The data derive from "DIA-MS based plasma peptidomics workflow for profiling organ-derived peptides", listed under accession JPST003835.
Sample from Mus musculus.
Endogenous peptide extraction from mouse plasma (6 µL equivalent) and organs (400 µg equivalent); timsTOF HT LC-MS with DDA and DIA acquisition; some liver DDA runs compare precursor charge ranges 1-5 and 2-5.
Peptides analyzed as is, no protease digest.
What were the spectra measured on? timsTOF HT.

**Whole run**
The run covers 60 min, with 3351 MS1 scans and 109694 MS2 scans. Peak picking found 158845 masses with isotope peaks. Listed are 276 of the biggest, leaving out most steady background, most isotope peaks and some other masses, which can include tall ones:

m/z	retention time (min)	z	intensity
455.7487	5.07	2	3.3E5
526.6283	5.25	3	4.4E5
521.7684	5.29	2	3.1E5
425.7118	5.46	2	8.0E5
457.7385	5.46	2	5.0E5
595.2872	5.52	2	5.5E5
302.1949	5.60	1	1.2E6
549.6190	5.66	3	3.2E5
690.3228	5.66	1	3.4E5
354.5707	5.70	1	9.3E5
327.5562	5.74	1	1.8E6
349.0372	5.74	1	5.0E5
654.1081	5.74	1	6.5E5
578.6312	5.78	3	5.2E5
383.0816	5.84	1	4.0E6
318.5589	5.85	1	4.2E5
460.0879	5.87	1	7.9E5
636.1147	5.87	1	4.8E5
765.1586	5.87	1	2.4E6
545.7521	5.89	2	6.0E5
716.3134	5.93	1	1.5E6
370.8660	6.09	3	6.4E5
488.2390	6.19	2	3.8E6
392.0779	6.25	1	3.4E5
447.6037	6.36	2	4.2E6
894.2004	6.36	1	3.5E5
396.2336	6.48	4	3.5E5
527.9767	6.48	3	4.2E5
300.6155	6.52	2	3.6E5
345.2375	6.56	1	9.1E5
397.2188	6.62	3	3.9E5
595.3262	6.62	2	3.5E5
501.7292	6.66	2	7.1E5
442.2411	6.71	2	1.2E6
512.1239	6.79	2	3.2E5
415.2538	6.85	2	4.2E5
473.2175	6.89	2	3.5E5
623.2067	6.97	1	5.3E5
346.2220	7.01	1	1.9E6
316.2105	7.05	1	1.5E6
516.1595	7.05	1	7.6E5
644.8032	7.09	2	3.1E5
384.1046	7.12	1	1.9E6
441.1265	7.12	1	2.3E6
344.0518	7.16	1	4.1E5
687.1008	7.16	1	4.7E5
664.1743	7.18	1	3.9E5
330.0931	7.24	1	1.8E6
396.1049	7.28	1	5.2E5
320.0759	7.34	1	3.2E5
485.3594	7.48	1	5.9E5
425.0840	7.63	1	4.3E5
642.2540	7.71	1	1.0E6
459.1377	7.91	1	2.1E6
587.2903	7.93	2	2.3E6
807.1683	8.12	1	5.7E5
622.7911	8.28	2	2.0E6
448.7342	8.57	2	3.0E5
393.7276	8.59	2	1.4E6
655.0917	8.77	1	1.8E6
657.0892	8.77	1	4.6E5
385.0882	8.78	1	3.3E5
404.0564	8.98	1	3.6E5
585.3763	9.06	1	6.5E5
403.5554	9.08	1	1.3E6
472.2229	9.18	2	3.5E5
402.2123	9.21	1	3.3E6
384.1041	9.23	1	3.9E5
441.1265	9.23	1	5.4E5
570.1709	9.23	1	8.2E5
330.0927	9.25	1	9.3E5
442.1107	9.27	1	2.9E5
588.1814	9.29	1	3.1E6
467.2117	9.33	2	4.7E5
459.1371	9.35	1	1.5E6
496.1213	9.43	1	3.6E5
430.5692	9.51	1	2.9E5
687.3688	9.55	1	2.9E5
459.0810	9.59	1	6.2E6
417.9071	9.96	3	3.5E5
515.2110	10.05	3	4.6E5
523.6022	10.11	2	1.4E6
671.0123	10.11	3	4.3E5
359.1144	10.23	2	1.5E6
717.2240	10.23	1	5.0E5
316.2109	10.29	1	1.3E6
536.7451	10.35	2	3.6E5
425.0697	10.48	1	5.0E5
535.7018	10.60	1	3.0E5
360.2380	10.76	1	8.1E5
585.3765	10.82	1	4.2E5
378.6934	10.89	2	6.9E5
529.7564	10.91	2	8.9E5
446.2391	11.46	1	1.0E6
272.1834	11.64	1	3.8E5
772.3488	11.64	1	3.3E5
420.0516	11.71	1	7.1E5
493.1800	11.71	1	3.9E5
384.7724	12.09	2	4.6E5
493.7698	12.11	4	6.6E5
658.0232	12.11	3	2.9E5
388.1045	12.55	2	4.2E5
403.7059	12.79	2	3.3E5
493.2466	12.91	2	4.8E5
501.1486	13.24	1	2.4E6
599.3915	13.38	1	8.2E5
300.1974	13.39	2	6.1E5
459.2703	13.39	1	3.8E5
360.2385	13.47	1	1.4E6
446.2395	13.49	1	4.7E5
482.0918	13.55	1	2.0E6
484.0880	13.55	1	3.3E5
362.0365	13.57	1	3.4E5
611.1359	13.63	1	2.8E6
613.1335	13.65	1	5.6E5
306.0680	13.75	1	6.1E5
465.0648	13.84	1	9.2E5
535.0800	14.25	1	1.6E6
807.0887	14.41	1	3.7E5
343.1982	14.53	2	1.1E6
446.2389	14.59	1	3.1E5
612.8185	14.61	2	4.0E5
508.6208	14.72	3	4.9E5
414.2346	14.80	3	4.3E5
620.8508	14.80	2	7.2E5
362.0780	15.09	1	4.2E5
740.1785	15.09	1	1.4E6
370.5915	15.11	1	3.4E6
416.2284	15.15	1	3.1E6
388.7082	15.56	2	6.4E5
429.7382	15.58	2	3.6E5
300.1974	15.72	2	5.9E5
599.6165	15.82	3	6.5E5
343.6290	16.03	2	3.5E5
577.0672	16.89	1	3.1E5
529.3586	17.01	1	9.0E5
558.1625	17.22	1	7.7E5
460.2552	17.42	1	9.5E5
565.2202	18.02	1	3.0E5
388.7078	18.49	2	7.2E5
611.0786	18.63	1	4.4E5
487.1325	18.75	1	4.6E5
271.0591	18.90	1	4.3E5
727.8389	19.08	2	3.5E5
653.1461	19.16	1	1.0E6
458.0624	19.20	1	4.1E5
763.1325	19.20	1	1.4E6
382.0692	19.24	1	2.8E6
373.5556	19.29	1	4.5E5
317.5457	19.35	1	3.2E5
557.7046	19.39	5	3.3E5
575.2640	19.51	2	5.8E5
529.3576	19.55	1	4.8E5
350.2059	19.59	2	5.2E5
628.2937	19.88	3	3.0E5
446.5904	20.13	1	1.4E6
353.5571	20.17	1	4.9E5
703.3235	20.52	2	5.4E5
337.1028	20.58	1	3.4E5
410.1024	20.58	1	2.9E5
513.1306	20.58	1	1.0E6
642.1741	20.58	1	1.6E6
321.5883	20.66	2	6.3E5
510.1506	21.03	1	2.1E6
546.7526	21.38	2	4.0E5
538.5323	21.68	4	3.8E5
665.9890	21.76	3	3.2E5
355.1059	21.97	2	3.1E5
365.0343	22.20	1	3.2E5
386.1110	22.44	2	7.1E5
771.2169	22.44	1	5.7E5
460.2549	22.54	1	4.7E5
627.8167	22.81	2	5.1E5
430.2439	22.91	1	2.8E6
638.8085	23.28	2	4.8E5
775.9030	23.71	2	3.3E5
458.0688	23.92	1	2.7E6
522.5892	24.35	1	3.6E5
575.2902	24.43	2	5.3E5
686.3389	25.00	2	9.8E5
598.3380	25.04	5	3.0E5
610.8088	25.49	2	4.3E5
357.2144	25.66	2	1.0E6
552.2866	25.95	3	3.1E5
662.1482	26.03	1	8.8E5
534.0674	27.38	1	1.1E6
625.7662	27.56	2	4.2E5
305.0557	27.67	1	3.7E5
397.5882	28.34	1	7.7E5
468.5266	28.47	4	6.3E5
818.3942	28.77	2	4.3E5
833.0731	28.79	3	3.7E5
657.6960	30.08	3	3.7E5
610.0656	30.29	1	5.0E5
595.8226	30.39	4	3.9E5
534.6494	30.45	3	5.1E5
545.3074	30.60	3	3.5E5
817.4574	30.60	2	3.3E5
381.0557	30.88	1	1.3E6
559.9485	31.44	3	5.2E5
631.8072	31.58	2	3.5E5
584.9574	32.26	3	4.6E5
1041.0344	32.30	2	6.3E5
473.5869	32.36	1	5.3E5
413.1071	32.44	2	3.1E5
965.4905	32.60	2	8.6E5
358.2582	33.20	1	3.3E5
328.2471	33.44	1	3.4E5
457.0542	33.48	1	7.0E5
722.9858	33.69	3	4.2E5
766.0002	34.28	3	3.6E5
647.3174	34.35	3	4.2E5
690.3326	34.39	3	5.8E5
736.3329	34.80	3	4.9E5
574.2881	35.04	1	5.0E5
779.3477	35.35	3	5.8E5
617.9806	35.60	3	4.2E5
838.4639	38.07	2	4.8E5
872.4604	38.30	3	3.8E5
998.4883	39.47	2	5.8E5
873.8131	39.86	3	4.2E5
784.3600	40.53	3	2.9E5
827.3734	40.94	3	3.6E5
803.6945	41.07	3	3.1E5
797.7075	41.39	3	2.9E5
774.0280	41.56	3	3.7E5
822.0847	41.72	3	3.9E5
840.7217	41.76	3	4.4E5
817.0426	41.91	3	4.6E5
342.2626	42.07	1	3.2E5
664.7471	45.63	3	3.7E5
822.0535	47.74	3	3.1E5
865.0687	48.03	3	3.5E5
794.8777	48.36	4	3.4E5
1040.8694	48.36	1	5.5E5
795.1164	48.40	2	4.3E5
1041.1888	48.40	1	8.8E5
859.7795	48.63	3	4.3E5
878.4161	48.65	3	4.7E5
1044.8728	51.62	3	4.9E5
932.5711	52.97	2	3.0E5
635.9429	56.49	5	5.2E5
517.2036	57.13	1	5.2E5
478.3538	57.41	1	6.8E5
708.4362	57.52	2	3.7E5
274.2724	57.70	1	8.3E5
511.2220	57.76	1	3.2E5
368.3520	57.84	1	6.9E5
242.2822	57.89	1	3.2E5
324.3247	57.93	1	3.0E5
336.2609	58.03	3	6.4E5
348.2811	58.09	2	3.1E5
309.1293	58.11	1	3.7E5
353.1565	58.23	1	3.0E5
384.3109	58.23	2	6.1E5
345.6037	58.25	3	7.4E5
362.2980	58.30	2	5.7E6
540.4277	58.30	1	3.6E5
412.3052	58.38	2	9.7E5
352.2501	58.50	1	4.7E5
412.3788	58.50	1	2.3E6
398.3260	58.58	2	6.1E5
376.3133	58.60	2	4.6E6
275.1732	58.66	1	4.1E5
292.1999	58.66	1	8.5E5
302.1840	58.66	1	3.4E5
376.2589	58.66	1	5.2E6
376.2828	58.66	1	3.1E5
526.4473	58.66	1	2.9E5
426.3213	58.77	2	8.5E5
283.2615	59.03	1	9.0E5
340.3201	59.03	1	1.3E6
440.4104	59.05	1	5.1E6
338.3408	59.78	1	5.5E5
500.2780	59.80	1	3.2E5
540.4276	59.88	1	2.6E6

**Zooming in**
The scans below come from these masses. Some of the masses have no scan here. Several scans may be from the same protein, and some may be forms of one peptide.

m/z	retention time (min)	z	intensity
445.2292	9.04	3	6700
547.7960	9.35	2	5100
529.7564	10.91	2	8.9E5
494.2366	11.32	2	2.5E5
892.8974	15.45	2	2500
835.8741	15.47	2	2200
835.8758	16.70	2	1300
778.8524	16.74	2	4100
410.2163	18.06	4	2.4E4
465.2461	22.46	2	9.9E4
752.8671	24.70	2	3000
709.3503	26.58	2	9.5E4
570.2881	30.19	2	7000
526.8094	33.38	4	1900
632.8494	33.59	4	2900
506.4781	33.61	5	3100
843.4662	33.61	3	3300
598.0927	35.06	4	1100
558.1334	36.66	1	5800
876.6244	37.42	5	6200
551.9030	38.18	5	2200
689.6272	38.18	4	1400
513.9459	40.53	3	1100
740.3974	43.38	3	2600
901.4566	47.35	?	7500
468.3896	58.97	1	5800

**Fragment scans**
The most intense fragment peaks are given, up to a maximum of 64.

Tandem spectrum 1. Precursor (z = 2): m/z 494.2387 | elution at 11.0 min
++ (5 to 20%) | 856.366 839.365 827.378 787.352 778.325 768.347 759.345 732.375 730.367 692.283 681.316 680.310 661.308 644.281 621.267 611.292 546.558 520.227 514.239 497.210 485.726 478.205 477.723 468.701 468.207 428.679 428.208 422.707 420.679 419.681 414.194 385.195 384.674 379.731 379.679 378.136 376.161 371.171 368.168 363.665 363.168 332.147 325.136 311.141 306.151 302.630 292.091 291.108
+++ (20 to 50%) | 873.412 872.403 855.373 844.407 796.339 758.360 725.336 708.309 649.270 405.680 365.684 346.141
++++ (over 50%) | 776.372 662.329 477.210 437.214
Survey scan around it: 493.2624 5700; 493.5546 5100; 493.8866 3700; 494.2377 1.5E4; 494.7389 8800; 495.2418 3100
Matched peaks: {"662.329": "y5+", "776.372": "y6+ +N", "873.412": "y7+ +P", "437.214": "y7++", "725.336": "b6+", "363.168": "b6++", "872.403": "b7+ +F", "758.360": "y6-H2O+", "759.345": "y6-NH3+", "379.679": "y6-H2O++", "428.208": "y7-H2O++", "708.309": "b6-NH3+", "855.373": "b7-NH3+", "844.407": "a7+", "485.726": "prec-NH3++", "385.195": "int(NNR)", "514.239": "int(NNRE)", "611.292": "int(PNNRE)"}
Possible identities:
- NPNNREFP (confident, 99%)
Protein: Pancreatic alpha-amylase 2a5 (Amy2a5, P00688)

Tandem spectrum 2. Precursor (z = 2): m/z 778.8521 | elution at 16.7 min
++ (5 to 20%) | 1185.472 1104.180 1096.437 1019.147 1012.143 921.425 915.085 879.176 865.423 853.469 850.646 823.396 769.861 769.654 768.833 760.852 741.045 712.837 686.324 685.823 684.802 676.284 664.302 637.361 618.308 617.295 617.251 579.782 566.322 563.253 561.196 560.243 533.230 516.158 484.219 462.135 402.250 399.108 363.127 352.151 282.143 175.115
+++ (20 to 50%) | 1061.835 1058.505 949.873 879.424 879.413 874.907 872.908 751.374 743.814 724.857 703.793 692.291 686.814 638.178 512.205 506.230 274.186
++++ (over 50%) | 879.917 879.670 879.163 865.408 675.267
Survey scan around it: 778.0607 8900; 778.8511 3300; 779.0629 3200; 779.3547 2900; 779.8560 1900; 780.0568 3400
Matched peaks: {"274.186": "y2+ +VR", "402.250": "y3+ +Q", "751.374": "y6+ +DAY", "865.423": "y7+ +N", "685.823": "y11++", "692.291": "b6+", "506.230": "y8-NH3++", "563.253": "y9-NH3++", "282.143": "b3-H2O+", "512.205": "b5-NH3+", "675.267": "b6-NH3+", "769.861": "prec-H2O++", "686.324": "y11++ iso1"}
Possible identities:
- GEIDNYNDAYQVR (fairly confident, 90%)
Protein: Pancreatic alpha-amylase 2a5 (Amy2a5, P00688)

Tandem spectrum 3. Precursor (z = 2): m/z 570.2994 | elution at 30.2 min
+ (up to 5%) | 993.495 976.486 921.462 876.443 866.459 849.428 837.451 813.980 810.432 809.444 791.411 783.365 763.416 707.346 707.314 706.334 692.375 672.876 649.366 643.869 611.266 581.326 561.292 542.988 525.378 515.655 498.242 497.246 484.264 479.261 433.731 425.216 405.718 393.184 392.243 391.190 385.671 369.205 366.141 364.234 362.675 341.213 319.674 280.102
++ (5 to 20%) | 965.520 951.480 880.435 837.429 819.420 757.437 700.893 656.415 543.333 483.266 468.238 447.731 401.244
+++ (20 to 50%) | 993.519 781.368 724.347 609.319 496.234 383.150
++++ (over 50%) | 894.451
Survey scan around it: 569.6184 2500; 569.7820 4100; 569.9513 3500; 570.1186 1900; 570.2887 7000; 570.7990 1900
Matched peaks: {"383.150": "b3+ +MNH", "496.234": "b4+ +L", "609.319": "b5+ +I", "724.347": "b6+ +D", "362.675": "b6++", "837.429": "b7+ +I", "894.451": "b8+ +G", "447.731": "b8++", "993.519": "b9+ +V", "706.334": "b6-H2O+", "707.314": "b6-NH3+", "819.420": "b7-H2O+", "876.443": "b8-H2O+", "976.486": "b9-NH3+", "468.238": "a4+", "581.326": "a5+", "866.459": "a8+", "965.520": "a9+", "561.292": "prec-H2O++", "364.234": "int(HLI)", "479.261": "int(HLID)"}
Possible identities:
- MNHLIDIGVAG (confident, 99%)
Protein: Pancreatic alpha-amylase 2a5 (Amy2a5, P00688) (or a close relative)

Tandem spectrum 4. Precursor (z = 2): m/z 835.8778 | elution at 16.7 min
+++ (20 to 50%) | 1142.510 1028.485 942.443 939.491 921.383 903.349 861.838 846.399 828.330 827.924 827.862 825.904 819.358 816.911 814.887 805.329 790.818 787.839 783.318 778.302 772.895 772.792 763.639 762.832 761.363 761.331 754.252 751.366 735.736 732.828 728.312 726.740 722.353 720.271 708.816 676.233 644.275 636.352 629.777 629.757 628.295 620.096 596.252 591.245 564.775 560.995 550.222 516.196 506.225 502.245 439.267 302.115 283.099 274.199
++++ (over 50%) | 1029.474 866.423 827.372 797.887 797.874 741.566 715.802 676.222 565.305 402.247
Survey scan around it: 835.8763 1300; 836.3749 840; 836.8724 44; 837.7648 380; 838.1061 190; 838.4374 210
Matched peaks: {"402.247": "y3+ +QVR", "565.305": "y4+ +Y", "636.352": "y5+ +A", "751.366": "y6+ +D", "1028.485": "y8+ +YN", "1142.510": "y9+ +N", "506.225": "y8-NH3++", "283.099": "b3-H2O+", "903.349": "b8-NH3+", "827.372": "prec-NH3++"}
Possible identities:
- NGEIDNYNDAYQVR (fairly confident, 90%)
Protein: Pancreatic alpha-amylase 2a5 (Amy2a5, P00688)

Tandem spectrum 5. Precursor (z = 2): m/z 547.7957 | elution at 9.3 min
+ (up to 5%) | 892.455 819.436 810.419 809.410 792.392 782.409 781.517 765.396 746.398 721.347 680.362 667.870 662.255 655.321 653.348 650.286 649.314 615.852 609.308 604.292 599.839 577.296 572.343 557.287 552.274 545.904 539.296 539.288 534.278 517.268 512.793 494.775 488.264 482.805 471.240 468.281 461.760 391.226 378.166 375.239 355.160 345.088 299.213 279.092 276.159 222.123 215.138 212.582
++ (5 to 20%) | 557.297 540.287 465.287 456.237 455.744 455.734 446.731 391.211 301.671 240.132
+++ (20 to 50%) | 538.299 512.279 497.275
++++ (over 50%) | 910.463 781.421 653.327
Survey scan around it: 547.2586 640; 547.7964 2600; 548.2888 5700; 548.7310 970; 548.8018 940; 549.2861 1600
Matched peaks: {"375.239": "y3+ +VRT", "538.299": "y4+ +Y", "653.327": "y5+ +D", "781.421": "y6+ +K", "391.211": "y6++", "910.463": "y7+ +E", "455.734": "y7++", "512.279": "y8++ +L", "557.297": "b5+", "819.436": "b7+ +YV", "488.264": "b8++ +R", "892.455": "y7-H2O+", "446.731": "y7-H2O++", "539.288": "prec-NH3++", "378.166": "int(DYV)"}
Possible identities:
- ALEKDYVRT (confident, 99%)
Protein: Pancreatic alpha-amylase 2a5 (Amy2a5, P00688) (or a close relative)

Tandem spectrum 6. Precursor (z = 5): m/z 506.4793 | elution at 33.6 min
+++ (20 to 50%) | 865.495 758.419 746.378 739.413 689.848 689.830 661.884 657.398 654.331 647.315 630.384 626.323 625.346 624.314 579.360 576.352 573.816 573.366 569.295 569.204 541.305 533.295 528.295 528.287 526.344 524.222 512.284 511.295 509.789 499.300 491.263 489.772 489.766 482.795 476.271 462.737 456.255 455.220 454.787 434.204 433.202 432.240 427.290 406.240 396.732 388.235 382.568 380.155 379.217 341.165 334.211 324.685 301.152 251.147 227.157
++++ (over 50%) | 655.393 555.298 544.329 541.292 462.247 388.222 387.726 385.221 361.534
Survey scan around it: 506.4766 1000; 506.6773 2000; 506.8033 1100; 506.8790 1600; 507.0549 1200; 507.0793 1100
Matched peaks: {"511.295": "y4+", "626.323": "y5+ +D", "739.413": "y6+ +L", "661.884": "y12++", "385.221": "b3+ +RLD", "456.255": "b4+ +A", "655.393": "b6+ +AK", "396.732": "b7++ +H", "462.247": "b8++ +M", "555.298": "b9++ +W", "689.830": "b12++ +PGD", "746.378": "b13++ +I", "387.726": "b7-H2O++"}
Possible identities:
- RLDAAKHMWPGDIKAVLDKLHN (confident, 99%)
Protein: Pancreatic alpha-amylase 2a5 (Amy2a5, P00688)

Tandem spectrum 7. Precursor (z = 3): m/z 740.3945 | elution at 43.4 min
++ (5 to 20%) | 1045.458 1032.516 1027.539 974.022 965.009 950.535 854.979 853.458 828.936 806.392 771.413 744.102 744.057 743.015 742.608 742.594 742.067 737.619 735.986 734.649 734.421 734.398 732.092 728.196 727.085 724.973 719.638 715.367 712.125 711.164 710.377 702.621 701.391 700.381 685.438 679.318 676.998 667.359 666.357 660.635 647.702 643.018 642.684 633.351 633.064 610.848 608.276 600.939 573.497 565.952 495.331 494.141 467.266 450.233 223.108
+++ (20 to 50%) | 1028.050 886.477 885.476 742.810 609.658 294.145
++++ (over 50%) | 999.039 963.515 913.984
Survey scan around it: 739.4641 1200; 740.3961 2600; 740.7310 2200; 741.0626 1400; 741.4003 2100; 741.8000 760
Matched peaks: {"223.108": "y2+ +GF", "294.145": "y3+ +A", "450.233": "y5+ +GV", "467.266": "b8++", "771.413": "b13++", "828.936": "b14++ +D", "885.476": "b15++ +I", "913.984": "b16++ +G", "963.515": "b17++ +V", "999.039": "b18++ +A", "1027.539": "b19++ +G", "734.398": "prec-H2O+++", "1028.050": "b19++ iso1"}
Possible identities:
- VRTKVADYMNHLIDIGVAGF (fairly confident, 90%)
Protein: Pancreatic alpha-amylase 2a5 (Amy2a5, P00688) (or a close relative)

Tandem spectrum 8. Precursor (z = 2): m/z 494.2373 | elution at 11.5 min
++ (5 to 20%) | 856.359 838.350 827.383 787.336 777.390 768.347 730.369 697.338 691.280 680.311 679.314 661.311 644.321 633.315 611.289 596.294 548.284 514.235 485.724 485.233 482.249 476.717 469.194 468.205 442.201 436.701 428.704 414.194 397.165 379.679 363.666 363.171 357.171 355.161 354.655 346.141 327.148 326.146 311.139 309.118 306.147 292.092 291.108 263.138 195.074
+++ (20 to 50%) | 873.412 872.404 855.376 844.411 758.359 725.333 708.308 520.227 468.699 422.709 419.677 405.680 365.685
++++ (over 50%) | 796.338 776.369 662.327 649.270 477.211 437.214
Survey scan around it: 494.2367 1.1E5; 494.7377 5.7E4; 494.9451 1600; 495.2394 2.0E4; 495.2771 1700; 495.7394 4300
Same precursor as scan 1. The peaks in common include that scan's b6+, b6++, b7+, y5+, y6+, y7+ and y7++.
Matched peaks: {"263.138": "y2+ +FP", "548.284": "y4+ +RE", "662.327": "y5+ +N", "776.369": "y6+ +N", "873.412": "y7+ +P", "437.214": "y7++", "326.146": "b3+ +NPN", "596.294": "b5+ +NR", "725.333": "b6+ +E", "363.171": "b6++", "872.404": "b7+ +F", "436.701": "b7++", "644.321": "y5-H2O+", "758.359": "y6-H2O+", "379.679": "y6-H2O++", "428.704": "y7-NH3++", "195.074": "b2-NH3+", "309.118": "b3-NH3+", "708.308": "b6-NH3+", "354.655": "b6-NH3++", "855.376": "b7-NH3+", "697.338": "a6+", "844.411": "a7+", "485.233": "prec-H2O++", "485.724": "prec-NH3++", "482.249": "int(PNNR)", "514.235": "int(NNRE)", "611.289": "int(PNNRE)"}
Possible identities:
- NPNNREFP (confident, 99%)
Protein: Pancreatic alpha-amylase 2a5 (Amy2a5, P00688)

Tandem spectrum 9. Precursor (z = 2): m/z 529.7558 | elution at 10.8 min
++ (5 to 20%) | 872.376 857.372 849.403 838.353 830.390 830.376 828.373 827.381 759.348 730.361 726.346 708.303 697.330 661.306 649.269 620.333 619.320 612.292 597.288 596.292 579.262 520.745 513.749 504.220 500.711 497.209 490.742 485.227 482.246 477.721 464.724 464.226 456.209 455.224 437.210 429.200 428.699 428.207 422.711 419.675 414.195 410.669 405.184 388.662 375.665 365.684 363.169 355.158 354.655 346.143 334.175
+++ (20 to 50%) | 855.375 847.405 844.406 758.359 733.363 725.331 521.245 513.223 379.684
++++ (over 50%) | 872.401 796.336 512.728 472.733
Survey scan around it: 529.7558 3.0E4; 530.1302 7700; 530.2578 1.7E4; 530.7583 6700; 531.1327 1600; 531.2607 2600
Relative to scan 1, this peptide measures about 71.03 Da heavier. The peaks in common include scan 1's b6+, b6++ and b7+. Moved by the same mass, divided by the ion's charge: scan 1's y5+ to 733.363 (y6+ here), y6+ to 847.405 (y7+ here), y7++ to 472.733 (y8++ here).
Matched peaks: {"334.175": "y3+ +FPA", "619.320": "y5+ +RE", "733.363": "y6+ +N", "847.405": "y7+ +N", "472.733": "y8++ +P", "596.292": "b5+", "725.331": "b6+ +E", "363.169": "b6++", "872.401": "b7+ +F", "485.227": "b8++ +P", "830.376": "y7-NH3+", "579.262": "b5-NH3+", "708.303": "b6-NH3+", "354.655": "b6-NH3++", "855.375": "b7-NH3+", "844.406": "a7+", "520.745": "prec-H2O++", "521.245": "prec-NH3++", "482.246": "int(PNNR)", "758.359": "int(PNNREF)"}
Possible identities:
- NPNNREFPA (confident, 99%)
Protein: Pancreatic alpha-amylase 2a5 (Amy2a5, P00688)

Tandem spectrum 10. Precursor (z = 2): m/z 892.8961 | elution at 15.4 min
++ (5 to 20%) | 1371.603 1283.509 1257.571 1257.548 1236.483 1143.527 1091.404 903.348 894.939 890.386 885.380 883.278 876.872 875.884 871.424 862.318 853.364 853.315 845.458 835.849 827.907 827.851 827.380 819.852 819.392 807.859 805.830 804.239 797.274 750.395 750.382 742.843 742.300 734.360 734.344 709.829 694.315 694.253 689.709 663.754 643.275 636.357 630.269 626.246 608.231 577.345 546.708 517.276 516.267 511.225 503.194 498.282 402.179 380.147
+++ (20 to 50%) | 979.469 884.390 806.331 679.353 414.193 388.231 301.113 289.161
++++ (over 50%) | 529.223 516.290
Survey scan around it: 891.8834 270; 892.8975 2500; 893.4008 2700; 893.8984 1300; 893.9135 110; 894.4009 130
Compared with scan 4, this peptide measures about 114.04 Da heavier. Shifted by that mass: scan 4's y3+ to 516.290 (y4+ here), y4+ to 679.353 (y5+ here), y5+ to 750.395 (y6+ here).
Matched peaks: {"289.161": "y2+ +RN", "388.231": "y3+ +V", "516.290": "y4+ +Q", "679.353": "y5+ +Y", "750.395": "y6+ +A", "979.469": "y8+ +ND", "1371.603": "y11+ +DNY", "742.843": "y12++ +I", "301.113": "b3+ +NGE", "414.193": "b4+ +I", "529.223": "b5+ +D", "643.275": "b6+ +N", "806.331": "b7+ +Y", "498.282": "y4-H2O+", "511.225": "b5-H2O+", "626.246": "b6-NH3+", "903.348": "b8-NH3+", "884.390": "prec-NH3++"}
Possible identities:
- NGEIDNYNDAYQVRN (confident, 99%)
Protein: Pancreatic alpha-amylase 2a5 (Amy2a5, P00688)

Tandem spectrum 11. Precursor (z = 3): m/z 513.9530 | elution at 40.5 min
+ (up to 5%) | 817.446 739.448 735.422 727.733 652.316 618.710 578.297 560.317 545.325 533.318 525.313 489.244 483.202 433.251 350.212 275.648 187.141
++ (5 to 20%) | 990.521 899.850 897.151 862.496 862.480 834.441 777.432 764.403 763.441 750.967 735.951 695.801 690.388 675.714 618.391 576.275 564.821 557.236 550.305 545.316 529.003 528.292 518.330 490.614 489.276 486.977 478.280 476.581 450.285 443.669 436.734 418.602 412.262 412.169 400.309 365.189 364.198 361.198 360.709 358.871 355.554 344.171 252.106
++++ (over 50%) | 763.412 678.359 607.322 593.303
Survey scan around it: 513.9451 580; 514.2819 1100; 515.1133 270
Matched peaks: {"550.305": "y4+", "275.648": "y4++", "607.322": "y5+ +G", "678.359": "y6+ +A", "777.432": "y7+ +V", "834.441": "y8+ +G", "252.106": "b2+ +NH", "365.189": "b3+ +L", "478.280": "b4+ +I", "593.303": "b5+ +D", "763.412": "b7+ +IG", "862.480": "b8+ +V", "990.521": "b10+ +AG", "576.275": "b5-NH3+", "450.285": "a4+", "361.198": "int(GFR)"}
Possible identities:
- NHLIDIGVAGFRLD (fairly confident, 90%)
Protein: Pancreatic alpha-amylase 2a5 (Amy2a5, P00688) (or a close relative)

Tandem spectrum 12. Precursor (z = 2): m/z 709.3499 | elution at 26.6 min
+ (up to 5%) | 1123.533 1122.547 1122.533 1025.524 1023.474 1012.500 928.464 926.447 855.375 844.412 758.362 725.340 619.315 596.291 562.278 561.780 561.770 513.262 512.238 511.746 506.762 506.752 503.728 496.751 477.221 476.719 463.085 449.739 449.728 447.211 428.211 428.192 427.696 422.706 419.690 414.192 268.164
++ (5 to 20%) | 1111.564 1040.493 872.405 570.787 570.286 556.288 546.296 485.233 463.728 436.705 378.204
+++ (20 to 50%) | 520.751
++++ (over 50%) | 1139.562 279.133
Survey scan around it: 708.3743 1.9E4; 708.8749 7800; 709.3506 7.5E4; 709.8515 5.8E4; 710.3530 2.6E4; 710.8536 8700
Compared with scan 9, this peptide measures about 359.19 Da heavier. Recurring here: that scan's b5+, b6+, b7+ and b8++.
Matched peaks: {"279.133": "y2+ +PY", "378.204": "y3+ +V", "546.296": "y5+ +PA", "596.291": "b5+", "725.340": "b6+ +E", "872.405": "b7+ +F", "436.705": "b7++", "485.233": "b8++ +P", "1040.493": "b9+ +A", "520.751": "b9++", "1139.562": "b10+ +V", "570.286": "b10++", "855.375": "b7-NH3+", "427.696": "b7-H2O++", "428.192": "b7-NH3++", "476.719": "b8-NH3++", "1023.474": "b9-NH3+", "511.746": "b9-H2O++", "512.238": "b9-NH3++", "1122.533": "b10-NH3+", "561.770": "b10-NH3++", "844.412": "a7+", "1012.500": "a9+", "1111.564": "a10+", "268.164": "int(PAV)", "758.362": "int(PNNREF)", "570.787": "b10++ iso1"}
Possible identities:
- NPNNREFPAVPY (confident, 99%)
Protein: Pancreatic alpha-amylase 2a5 (Amy2a5, P00688)

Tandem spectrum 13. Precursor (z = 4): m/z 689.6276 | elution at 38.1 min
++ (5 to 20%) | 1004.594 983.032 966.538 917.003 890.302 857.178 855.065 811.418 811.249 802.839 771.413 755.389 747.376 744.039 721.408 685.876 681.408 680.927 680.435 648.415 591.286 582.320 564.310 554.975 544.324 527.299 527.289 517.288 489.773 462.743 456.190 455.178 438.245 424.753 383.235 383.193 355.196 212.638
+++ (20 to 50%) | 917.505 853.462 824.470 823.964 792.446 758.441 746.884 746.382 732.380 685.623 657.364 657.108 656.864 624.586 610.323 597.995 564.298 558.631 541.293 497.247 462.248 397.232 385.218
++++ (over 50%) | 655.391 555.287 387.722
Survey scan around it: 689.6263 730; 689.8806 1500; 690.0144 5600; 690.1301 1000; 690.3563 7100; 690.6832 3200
Relative to scan 6, this peptide measures about 227.12 Da heavier. Shared peaks include that scan's b3+, b6+, b8++, b9++ and b13++. Moved by the same mass: that scan's y5+ to 853.462 (y7+ here), y6+ to 966.538 (y8+ here).
Matched peaks: {"497.247": "y4+", "610.323": "y5+ +L", "853.462": "y7+ +DK", "966.538": "y8+ +L", "517.288": "y14+++", "823.964": "y15++ +P", "917.003": "y16++ +W", "385.218": "b3+ +RLD", "527.289": "b5+ +AA", "655.391": "b6+ +K", "792.446": "b7+ +H", "462.248": "b8++ +M", "555.287": "b9++ +W", "746.382": "b13++", "564.298": "b15+++ +KA", "721.408": "y6-NH3+", "438.245": "b4-H2O+", "387.722": "b7-H2O++", "383.193": "int(PGDI)", "456.190": "int(WPGD)", "582.320": "int(PGDIKA)", "746.884": "b13++ iso1", "824.470": "y15++ iso1"}
Possible identities:
- RLDAAKHMWPGDIKAVLDKLHNLN (confident, 99%)
Protein: Pancreatic alpha-amylase 2a5 (Amy2a5, P00688)

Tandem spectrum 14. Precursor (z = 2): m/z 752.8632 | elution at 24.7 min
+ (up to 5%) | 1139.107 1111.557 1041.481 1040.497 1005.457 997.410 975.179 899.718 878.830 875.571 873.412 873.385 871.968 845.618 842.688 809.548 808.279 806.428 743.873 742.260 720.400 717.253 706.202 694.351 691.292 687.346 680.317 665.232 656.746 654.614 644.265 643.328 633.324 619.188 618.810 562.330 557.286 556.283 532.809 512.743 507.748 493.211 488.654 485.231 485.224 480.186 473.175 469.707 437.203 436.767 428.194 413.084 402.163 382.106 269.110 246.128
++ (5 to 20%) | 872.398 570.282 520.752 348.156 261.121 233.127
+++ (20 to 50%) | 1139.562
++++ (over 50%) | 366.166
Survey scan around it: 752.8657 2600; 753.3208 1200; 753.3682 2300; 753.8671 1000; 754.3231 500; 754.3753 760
Relative to scan 12, the neutral mass is about 87.03 Da heavier. Shared peaks include that scan's b7+, b8++, b9+, b9++, b10+ and b10++. Moved by the same mass: scan 12's y2+ to 366.166 (y3+ here), y5+ to 633.324 (y6+ here).
Matched peaks: {"269.110": "y2+ +YS", "366.166": "y3+ +P", "633.324": "y6+ +PAV", "872.398": "b7+", "485.231": "b8++ +P", "1040.497": "b9+ +A", "520.752": "b9++", "1139.562": "b10+ +V", "570.282": "b10++", "618.810": "b11++ +P", "348.156": "y3-H2O+", "428.194": "b7-NH3++", "1111.557": "a10+"}
Possible identities:
- NPNNREFPAVPYS (fairly confident, 90%)
Protein: Pancreatic alpha-amylase 2a5 (Amy2a5, P00688)

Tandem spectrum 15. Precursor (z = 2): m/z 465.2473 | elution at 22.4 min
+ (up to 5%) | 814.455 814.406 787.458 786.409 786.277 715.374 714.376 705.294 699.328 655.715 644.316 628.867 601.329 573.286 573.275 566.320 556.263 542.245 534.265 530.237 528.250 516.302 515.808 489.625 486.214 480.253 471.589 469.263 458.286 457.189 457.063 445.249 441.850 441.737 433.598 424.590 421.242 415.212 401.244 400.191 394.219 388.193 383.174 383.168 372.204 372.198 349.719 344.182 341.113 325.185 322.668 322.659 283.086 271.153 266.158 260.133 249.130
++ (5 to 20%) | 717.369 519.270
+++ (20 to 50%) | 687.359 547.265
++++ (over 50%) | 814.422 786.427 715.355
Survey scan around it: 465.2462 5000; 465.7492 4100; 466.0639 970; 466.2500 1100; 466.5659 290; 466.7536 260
Matched peaks: {"271.153": "b2+ +NR", "400.191": "b3+ +E", "547.265": "b4+ +F", "644.316": "b5+ +P", "322.659": "b5++", "715.355": "b6+ +A", "814.422": "b7+ +V", "383.168": "b3-NH3+", "530.237": "b4-NH3+", "372.198": "a3+", "519.270": "a4+", "687.359": "a6+", "786.427": "a7+"}
Possible identities:
- NREFPAVP (fairly confident, 85%)
Protein: Pancreatic alpha-amylase 2a5 (Amy2a5, P00688)

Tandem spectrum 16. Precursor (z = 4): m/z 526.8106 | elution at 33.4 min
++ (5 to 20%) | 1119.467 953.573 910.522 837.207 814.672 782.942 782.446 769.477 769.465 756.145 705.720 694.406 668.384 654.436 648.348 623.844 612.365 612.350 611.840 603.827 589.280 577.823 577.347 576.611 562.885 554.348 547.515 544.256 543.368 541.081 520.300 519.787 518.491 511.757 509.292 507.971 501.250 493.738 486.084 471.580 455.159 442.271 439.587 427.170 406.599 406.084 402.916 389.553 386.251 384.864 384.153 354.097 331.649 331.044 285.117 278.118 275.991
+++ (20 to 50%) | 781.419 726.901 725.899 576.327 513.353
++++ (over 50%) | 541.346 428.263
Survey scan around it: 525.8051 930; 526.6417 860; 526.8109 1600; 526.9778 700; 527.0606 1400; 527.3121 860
Matched peaks: {"781.419": "y6+", "519.787": "y8++ +EK", "576.327": "y9++ +L", "611.840": "y10++ +A", "668.384": "y11++ +L", "725.899": "y12++ +D", "782.446": "y13++ +L", "612.350": "y16+++ +TGL", "428.263": "b4+", "541.346": "b5+ +L", "654.436": "b6+ +L", "769.465": "b7+ +D", "953.573": "b9+ +LA", "386.251": "y3-H2O+", "513.353": "a5+", "442.271": "int(ALEK)"}
Possible identities:
- RLTGLLDLALEKDYVRTK (confident, 99%)
Protein: Pancreatic alpha-amylase 2a5 (Amy2a5, P00688)

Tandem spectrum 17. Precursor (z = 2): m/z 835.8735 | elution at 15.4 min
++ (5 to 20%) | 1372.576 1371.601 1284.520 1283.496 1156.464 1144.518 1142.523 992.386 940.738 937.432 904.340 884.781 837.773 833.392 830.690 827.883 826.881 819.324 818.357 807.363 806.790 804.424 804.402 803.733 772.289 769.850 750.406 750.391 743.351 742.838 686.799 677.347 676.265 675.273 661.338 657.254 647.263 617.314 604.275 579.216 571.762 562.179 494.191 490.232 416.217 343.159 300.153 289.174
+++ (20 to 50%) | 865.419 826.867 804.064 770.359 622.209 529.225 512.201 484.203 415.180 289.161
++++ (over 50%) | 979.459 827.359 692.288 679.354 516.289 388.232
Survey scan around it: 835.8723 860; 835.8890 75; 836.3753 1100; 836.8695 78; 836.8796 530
Relative to scan 2, the neutral mass is about 114.04 Da heavier. Shared peaks include scan 2's b6+. Moved by the same mass, divided by the ion's charge: that scan's y2+ to 388.232 (y3+ here), y3+ to 516.289 (y4+ here), y6+ to 865.419 (y7+ here), y7+ to 979.459 (y8+ here), y11++ to 742.838 (y12++ here).
Matched peaks: {"289.161": "y2+ +RN", "388.232": "y3+ +V", "516.289": "y4+ +Q", "679.354": "y5+ +Y", "750.391": "y6+ +A", "865.419": "y7+ +D", "979.459": "y8+ +N", "490.232": "y8++", "1142.523": "y9+ +Y", "571.762": "y9++", "1371.601": "y11+ +DN", "742.838": "y12++ +I", "807.363": "y13++ +E", "300.153": "b3+ +GEI", "415.180": "b4+ +D", "529.225": "b5+ +N", "692.288": "b6+ +Y", "992.386": "b9+ +NDA", "1283.496": "b11+ +YQ", "769.850": "b13++ +VR", "512.201": "b5-NH3+", "675.273": "b6-NH3+", "904.340": "b8-NH3+", "826.867": "prec-H2O++", "827.359": "prec-NH3++", "343.159": "int(IDN)"}
Possible identities:
- GEIDNYNDAYQVRN (confident, 99%)
Protein: Pancreatic alpha-amylase 2a5 (Amy2a5, P00688)

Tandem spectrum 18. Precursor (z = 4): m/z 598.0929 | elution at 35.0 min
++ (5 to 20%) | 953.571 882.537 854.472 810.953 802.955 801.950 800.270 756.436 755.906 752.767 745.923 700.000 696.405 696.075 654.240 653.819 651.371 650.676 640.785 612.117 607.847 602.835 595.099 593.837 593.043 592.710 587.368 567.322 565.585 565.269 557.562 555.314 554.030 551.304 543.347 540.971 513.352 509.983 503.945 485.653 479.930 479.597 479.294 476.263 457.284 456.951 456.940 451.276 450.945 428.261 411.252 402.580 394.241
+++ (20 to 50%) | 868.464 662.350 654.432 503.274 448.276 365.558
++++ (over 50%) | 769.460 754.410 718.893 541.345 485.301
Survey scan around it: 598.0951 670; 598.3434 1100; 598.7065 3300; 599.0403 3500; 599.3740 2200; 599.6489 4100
Relative to scan 16, the neutral mass is about 285.13 Da heavier. Shared peaks include scan 16's b4+, b5+, b6+, b7+ and b9+. Moved by the same mass, divided by the ion's charge: scan 16's y8++ to 662.350 (y11++ here), y9++ to 718.893 (y12++ here), y10++ to 754.410 (y13++ here), y11++ to 810.953 (y14++ here), y12++ to 868.464 (y15++ here).
Matched peaks: {"476.263": "y8++", "662.350": "y11++ +EKD", "718.893": "y12++ +L", "479.597": "y12+++", "754.410": "y13++ +A", "503.274": "y13+++", "810.953": "y14++ +L", "540.971": "y14+++", "868.464": "y15++ +D", "428.261": "b4+", "541.345": "b5+ +L", "654.432": "b6+ +L", "769.460": "b7+ +D", "882.537": "b8+ +L", "953.571": "b9+ +A", "696.075": "b18+++", "752.767": "b20+++ +VA", "801.950": "y14-H2O++", "513.352": "a5+", "593.837": "prec-NH3++++", "479.930": "y12+++ iso1", "696.405": "b18+++ iso1"}
Possible identities:
- RLTGLLDLALEKDYVRTKVAD (confident, 99%)
Protein: Pancreatic alpha-amylase 2a5 (Amy2a5, P00688)

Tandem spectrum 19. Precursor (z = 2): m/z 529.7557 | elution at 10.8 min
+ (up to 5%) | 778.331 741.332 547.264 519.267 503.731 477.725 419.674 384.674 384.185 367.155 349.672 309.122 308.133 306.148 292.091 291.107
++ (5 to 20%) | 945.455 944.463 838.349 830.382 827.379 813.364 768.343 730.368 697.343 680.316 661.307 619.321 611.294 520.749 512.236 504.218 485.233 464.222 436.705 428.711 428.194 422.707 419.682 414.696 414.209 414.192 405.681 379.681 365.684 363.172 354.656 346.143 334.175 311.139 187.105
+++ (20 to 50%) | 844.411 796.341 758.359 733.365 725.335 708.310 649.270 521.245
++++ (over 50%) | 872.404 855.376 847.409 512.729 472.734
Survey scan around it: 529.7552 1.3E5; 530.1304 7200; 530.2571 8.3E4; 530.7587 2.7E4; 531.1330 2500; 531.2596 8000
The same precursor as scan 9 and at about the same time. Shared peaks include scan 9's b6++, b7+, b8++, y3+, y5+, y6+, y7+ and y8++.
Matched peaks: {"334.175": "y3+ +FPA", "619.321": "y5+ +RE", "733.365": "y6+ +N", "847.409": "y7+ +N", "944.463": "y8+ +P", "472.734": "y8++", "725.335": "b6+", "363.172": "b6++", "872.404": "b7+ +F", "436.705": "b7++", "485.233": "b8++ +P", "830.382": "y7-NH3+", "464.222": "y8-NH3++", "308.133": "b3-H2O+", "309.122": "b3-NH3+", "708.310": "b6-NH3+", "354.656": "b6-NH3++", "855.376": "b7-NH3+", "428.194": "b7-NH3++", "697.343": "a6+", "844.411": "a7+", "520.749": "prec-H2O++", "521.245": "prec-NH3++", "547.264": "int(NREF)", "611.294": "int(PNNRE)", "758.359": "int(PNNREF)"}
Possible identities:
- NPNNREFPA (confident, 99%)
Protein: Pancreatic alpha-amylase 2a5 (Amy2a5, P00688)

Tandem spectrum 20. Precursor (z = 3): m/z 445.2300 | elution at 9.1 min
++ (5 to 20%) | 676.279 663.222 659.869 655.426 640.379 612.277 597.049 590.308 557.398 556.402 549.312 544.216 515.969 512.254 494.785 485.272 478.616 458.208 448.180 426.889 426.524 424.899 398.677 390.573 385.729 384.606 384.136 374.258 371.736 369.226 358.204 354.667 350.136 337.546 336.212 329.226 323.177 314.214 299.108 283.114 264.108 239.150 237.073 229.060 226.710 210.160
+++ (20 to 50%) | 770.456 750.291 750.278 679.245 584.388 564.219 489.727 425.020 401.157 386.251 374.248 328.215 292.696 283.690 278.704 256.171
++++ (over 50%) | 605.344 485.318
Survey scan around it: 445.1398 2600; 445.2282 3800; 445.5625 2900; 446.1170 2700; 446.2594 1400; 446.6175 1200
Matched peaks: {"401.157": "y3+ +MNH", "564.219": "y4+ +Y", "679.245": "y5+ +D", "750.291": "y6+ +A", "485.318": "b4+", "584.388": "b5+ +V", "292.696": "b5++", "655.426": "b6+ +A", "328.215": "b6++", "770.456": "b7+ +D", "385.729": "b7++", "384.136": "y3-NH3+", "239.150": "b2-NH3+", "283.690": "b5-H2O++", "329.226": "a3+", "350.136": "int(ADY)", "386.251": "int(RTK)"}
Possible identities:
- VRTKVADYMNH (confident, 99%)
Protein: Pancreatic alpha-amylase 2a5 (Amy2a5, P00688) (or a close relative)

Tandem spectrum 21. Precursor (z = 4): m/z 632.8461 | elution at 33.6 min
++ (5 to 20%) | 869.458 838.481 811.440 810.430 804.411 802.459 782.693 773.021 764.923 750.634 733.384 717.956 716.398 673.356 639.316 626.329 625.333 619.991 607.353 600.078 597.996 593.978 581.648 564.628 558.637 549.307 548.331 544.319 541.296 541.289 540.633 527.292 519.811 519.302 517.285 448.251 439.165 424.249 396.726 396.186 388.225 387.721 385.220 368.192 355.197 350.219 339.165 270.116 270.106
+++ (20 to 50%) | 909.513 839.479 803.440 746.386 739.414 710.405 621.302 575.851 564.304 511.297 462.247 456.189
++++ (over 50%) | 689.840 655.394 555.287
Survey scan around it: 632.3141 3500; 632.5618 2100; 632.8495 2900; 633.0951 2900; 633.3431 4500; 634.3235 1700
The same neutral mass as scan 6, in a different charge state and at about the same time. The peaks in common include scan 6's b7++, b8++, b9++, b12++, b13++, y4+, y5+ and y6+.
Matched peaks: {"270.116": "y2+ +HN", "511.297": "y4+ +KL", "626.329": "y5+ +D", "739.414": "y6+ +L", "838.481": "y7+ +V", "909.513": "y8+ +A", "519.302": "y9++ +K", "575.851": "y10++ +I", "710.405": "y13++ +PGD", "803.440": "y14++ +W", "625.333": "y16+++ +HM", "385.220": "b3+ +RLD", "527.292": "b5+ +AA", "655.394": "b6+ +K", "396.726": "b7++ +H", "462.247": "b8++ +M", "555.287": "b9++ +W", "689.840": "b12++ +PGD", "746.386": "b13++ +I", "810.430": "b14++ +K", "564.304": "b15+++ +A", "673.356": "b18+++ +VLD", "368.192": "b3-NH3+", "387.721": "b7-H2O++", "456.189": "int(WPGD)"}
Possible identities:
- RLDAAKHMWPGDIKAVLDKLHN (confident, 99%)
Protein: Pancreatic alpha-amylase 2a5 (Amy2a5, P00688)

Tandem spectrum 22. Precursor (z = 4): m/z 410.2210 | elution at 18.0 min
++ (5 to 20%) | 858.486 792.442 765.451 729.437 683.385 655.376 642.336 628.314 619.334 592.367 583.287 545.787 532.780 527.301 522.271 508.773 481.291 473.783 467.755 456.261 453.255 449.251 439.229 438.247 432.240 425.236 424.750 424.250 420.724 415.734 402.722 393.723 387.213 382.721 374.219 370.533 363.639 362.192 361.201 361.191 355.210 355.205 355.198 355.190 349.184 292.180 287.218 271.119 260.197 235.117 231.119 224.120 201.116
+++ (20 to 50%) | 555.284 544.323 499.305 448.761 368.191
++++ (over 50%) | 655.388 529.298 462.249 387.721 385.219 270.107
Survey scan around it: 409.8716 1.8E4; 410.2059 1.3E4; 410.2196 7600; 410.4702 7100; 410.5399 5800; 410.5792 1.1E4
Compared with scan 21, the neutral mass is about 890.50 Da lighter. Shared peaks include that scan's b3+, b5+, b6+, b8++ and b9++.
Matched peaks: {"260.197": "y2+ +IK", "432.240": "y4+ +GD", "529.298": "y5+ +P", "385.219": "b3+ +RLD", "456.261": "b4+ +A", "527.301": "b5+ +A", "655.388": "b6+ +K", "792.442": "b7+ +H", "462.249": "b8++ +M", "555.284": "b9++ +W", "370.533": "b9+++", "349.184": "y6-H2O++", "583.287": "y10-NH3++", "368.191": "b3-NH3+", "438.247": "b4-H2O+", "439.229": "b4-NH3+", "387.721": "b7-H2O++", "270.107": "int(PGD)"}
Possible identities:
- RLDAAKHMWPGDIK (confident, 99%)
Protein: Pancreatic alpha-amylase 2a5 (Amy2a5, P00688)

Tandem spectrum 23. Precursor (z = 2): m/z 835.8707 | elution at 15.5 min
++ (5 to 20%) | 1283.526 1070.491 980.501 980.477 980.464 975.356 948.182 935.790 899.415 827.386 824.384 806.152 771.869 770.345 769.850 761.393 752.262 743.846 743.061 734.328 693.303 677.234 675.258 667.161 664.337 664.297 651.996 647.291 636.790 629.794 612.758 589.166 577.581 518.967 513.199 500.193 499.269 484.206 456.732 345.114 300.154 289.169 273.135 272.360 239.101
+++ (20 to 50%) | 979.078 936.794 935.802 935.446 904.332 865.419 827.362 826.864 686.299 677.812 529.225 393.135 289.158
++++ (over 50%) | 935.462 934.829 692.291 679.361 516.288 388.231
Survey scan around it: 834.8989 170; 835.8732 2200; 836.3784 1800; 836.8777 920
The same precursor as scan 17 and at about the same time. Shared peaks include that scan's b5+, b6+, b13++, y2+, y3+, y4+, y5+ and y7+.
Matched peaks: {"289.158": "y2+ +RN", "388.231": "y3+ +V", "516.288": "y4+ +Q", "679.361": "y5+ +Y", "865.419": "y7+ +DA", "686.299": "y11++", "300.154": "b3+ +GEI", "529.225": "b5+ +DN", "692.291": "b6+ +Y", "1283.526": "b11+", "769.850": "b13++ +VR", "499.269": "y4-NH3+", "734.328": "y12-NH3++", "675.258": "b6-NH3+", "904.332": "b8-NH3+", "975.356": "b9-NH3+", "664.297": "a6+", "826.864": "prec-H2O++", "827.362": "prec-NH3++", "770.345": "b13++ iso1"}
Possible identities:
- GEIDNYNDAYQVRN (confident, 99%)
Protein: Pancreatic alpha-amylase 2a5 (Amy2a5, P00688)

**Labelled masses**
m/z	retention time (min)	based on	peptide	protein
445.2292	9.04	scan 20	VRTKVADYMNH	Amy2a5 (or a close relative)
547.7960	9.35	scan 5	ALEKDYVRT	Amy2a5 (or a close relative)
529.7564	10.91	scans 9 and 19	NPNNREFPA	Amy2a5
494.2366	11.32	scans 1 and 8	NPNNREFP	Amy2a5
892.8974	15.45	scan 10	NGEIDNYNDAYQVRN	Amy2a5
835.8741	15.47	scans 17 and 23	GEIDNYNDAYQVRN	Amy2a5
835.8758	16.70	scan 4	NGEIDNYNDAYQVR	Amy2a5
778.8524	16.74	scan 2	GEIDNYNDAYQVR	Amy2a5
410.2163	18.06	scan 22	RLDAAKHMWPGDIK	Amy2a5
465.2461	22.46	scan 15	NREFPAVP	Amy2a5
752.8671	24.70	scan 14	NPNNREFPAVPYS	Amy2a5
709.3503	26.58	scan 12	NPNNREFPAVPY	Amy2a5
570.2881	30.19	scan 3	MNHLIDIGVAG	Amy2a5 (or a close relative)
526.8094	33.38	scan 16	RLTGLLDLALEKDYVRTK	Amy2a5
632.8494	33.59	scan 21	RLDAAKHMWPGDIKAVLDKLHN	Amy2a5
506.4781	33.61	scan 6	RLDAAKHMWPGDIKAVLDKLHN	Amy2a5
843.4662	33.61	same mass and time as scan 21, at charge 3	RLDAAKHMWPGDIKAVLDKLHN	Amy2a5
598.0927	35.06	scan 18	RLTGLLDLALEKDYVRTKVAD	Amy2a5
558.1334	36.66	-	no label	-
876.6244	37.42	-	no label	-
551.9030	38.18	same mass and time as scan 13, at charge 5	RLDAAKHMWPGDIKAVLDKLHNLN	Amy2a5
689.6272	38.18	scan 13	RLDAAKHMWPGDIKAVLDKLHNLN	Amy2a5
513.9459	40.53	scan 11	NHLIDIGVAGFRLD	Amy2a5 (or a close relative)
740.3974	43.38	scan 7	VRTKVADYMNHLIDIGVAGF	Amy2a5 (or a close relative)
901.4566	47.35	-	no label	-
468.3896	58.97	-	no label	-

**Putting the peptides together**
- Scans 1, 2, 3, 4, 5, 6, 7, 8, 9, 10, 11, 12, 13, 14, 15, 16, 17, 18, 19, 20, 21, 22 and 23: 19 peptides of Pancreatic alpha-amylase 2a5 (Amy2a5, P00688). These scans cover residues 135-147, 157-171 and 173-230 of its 508 residues. 5 of the peptides could also come from a close relative.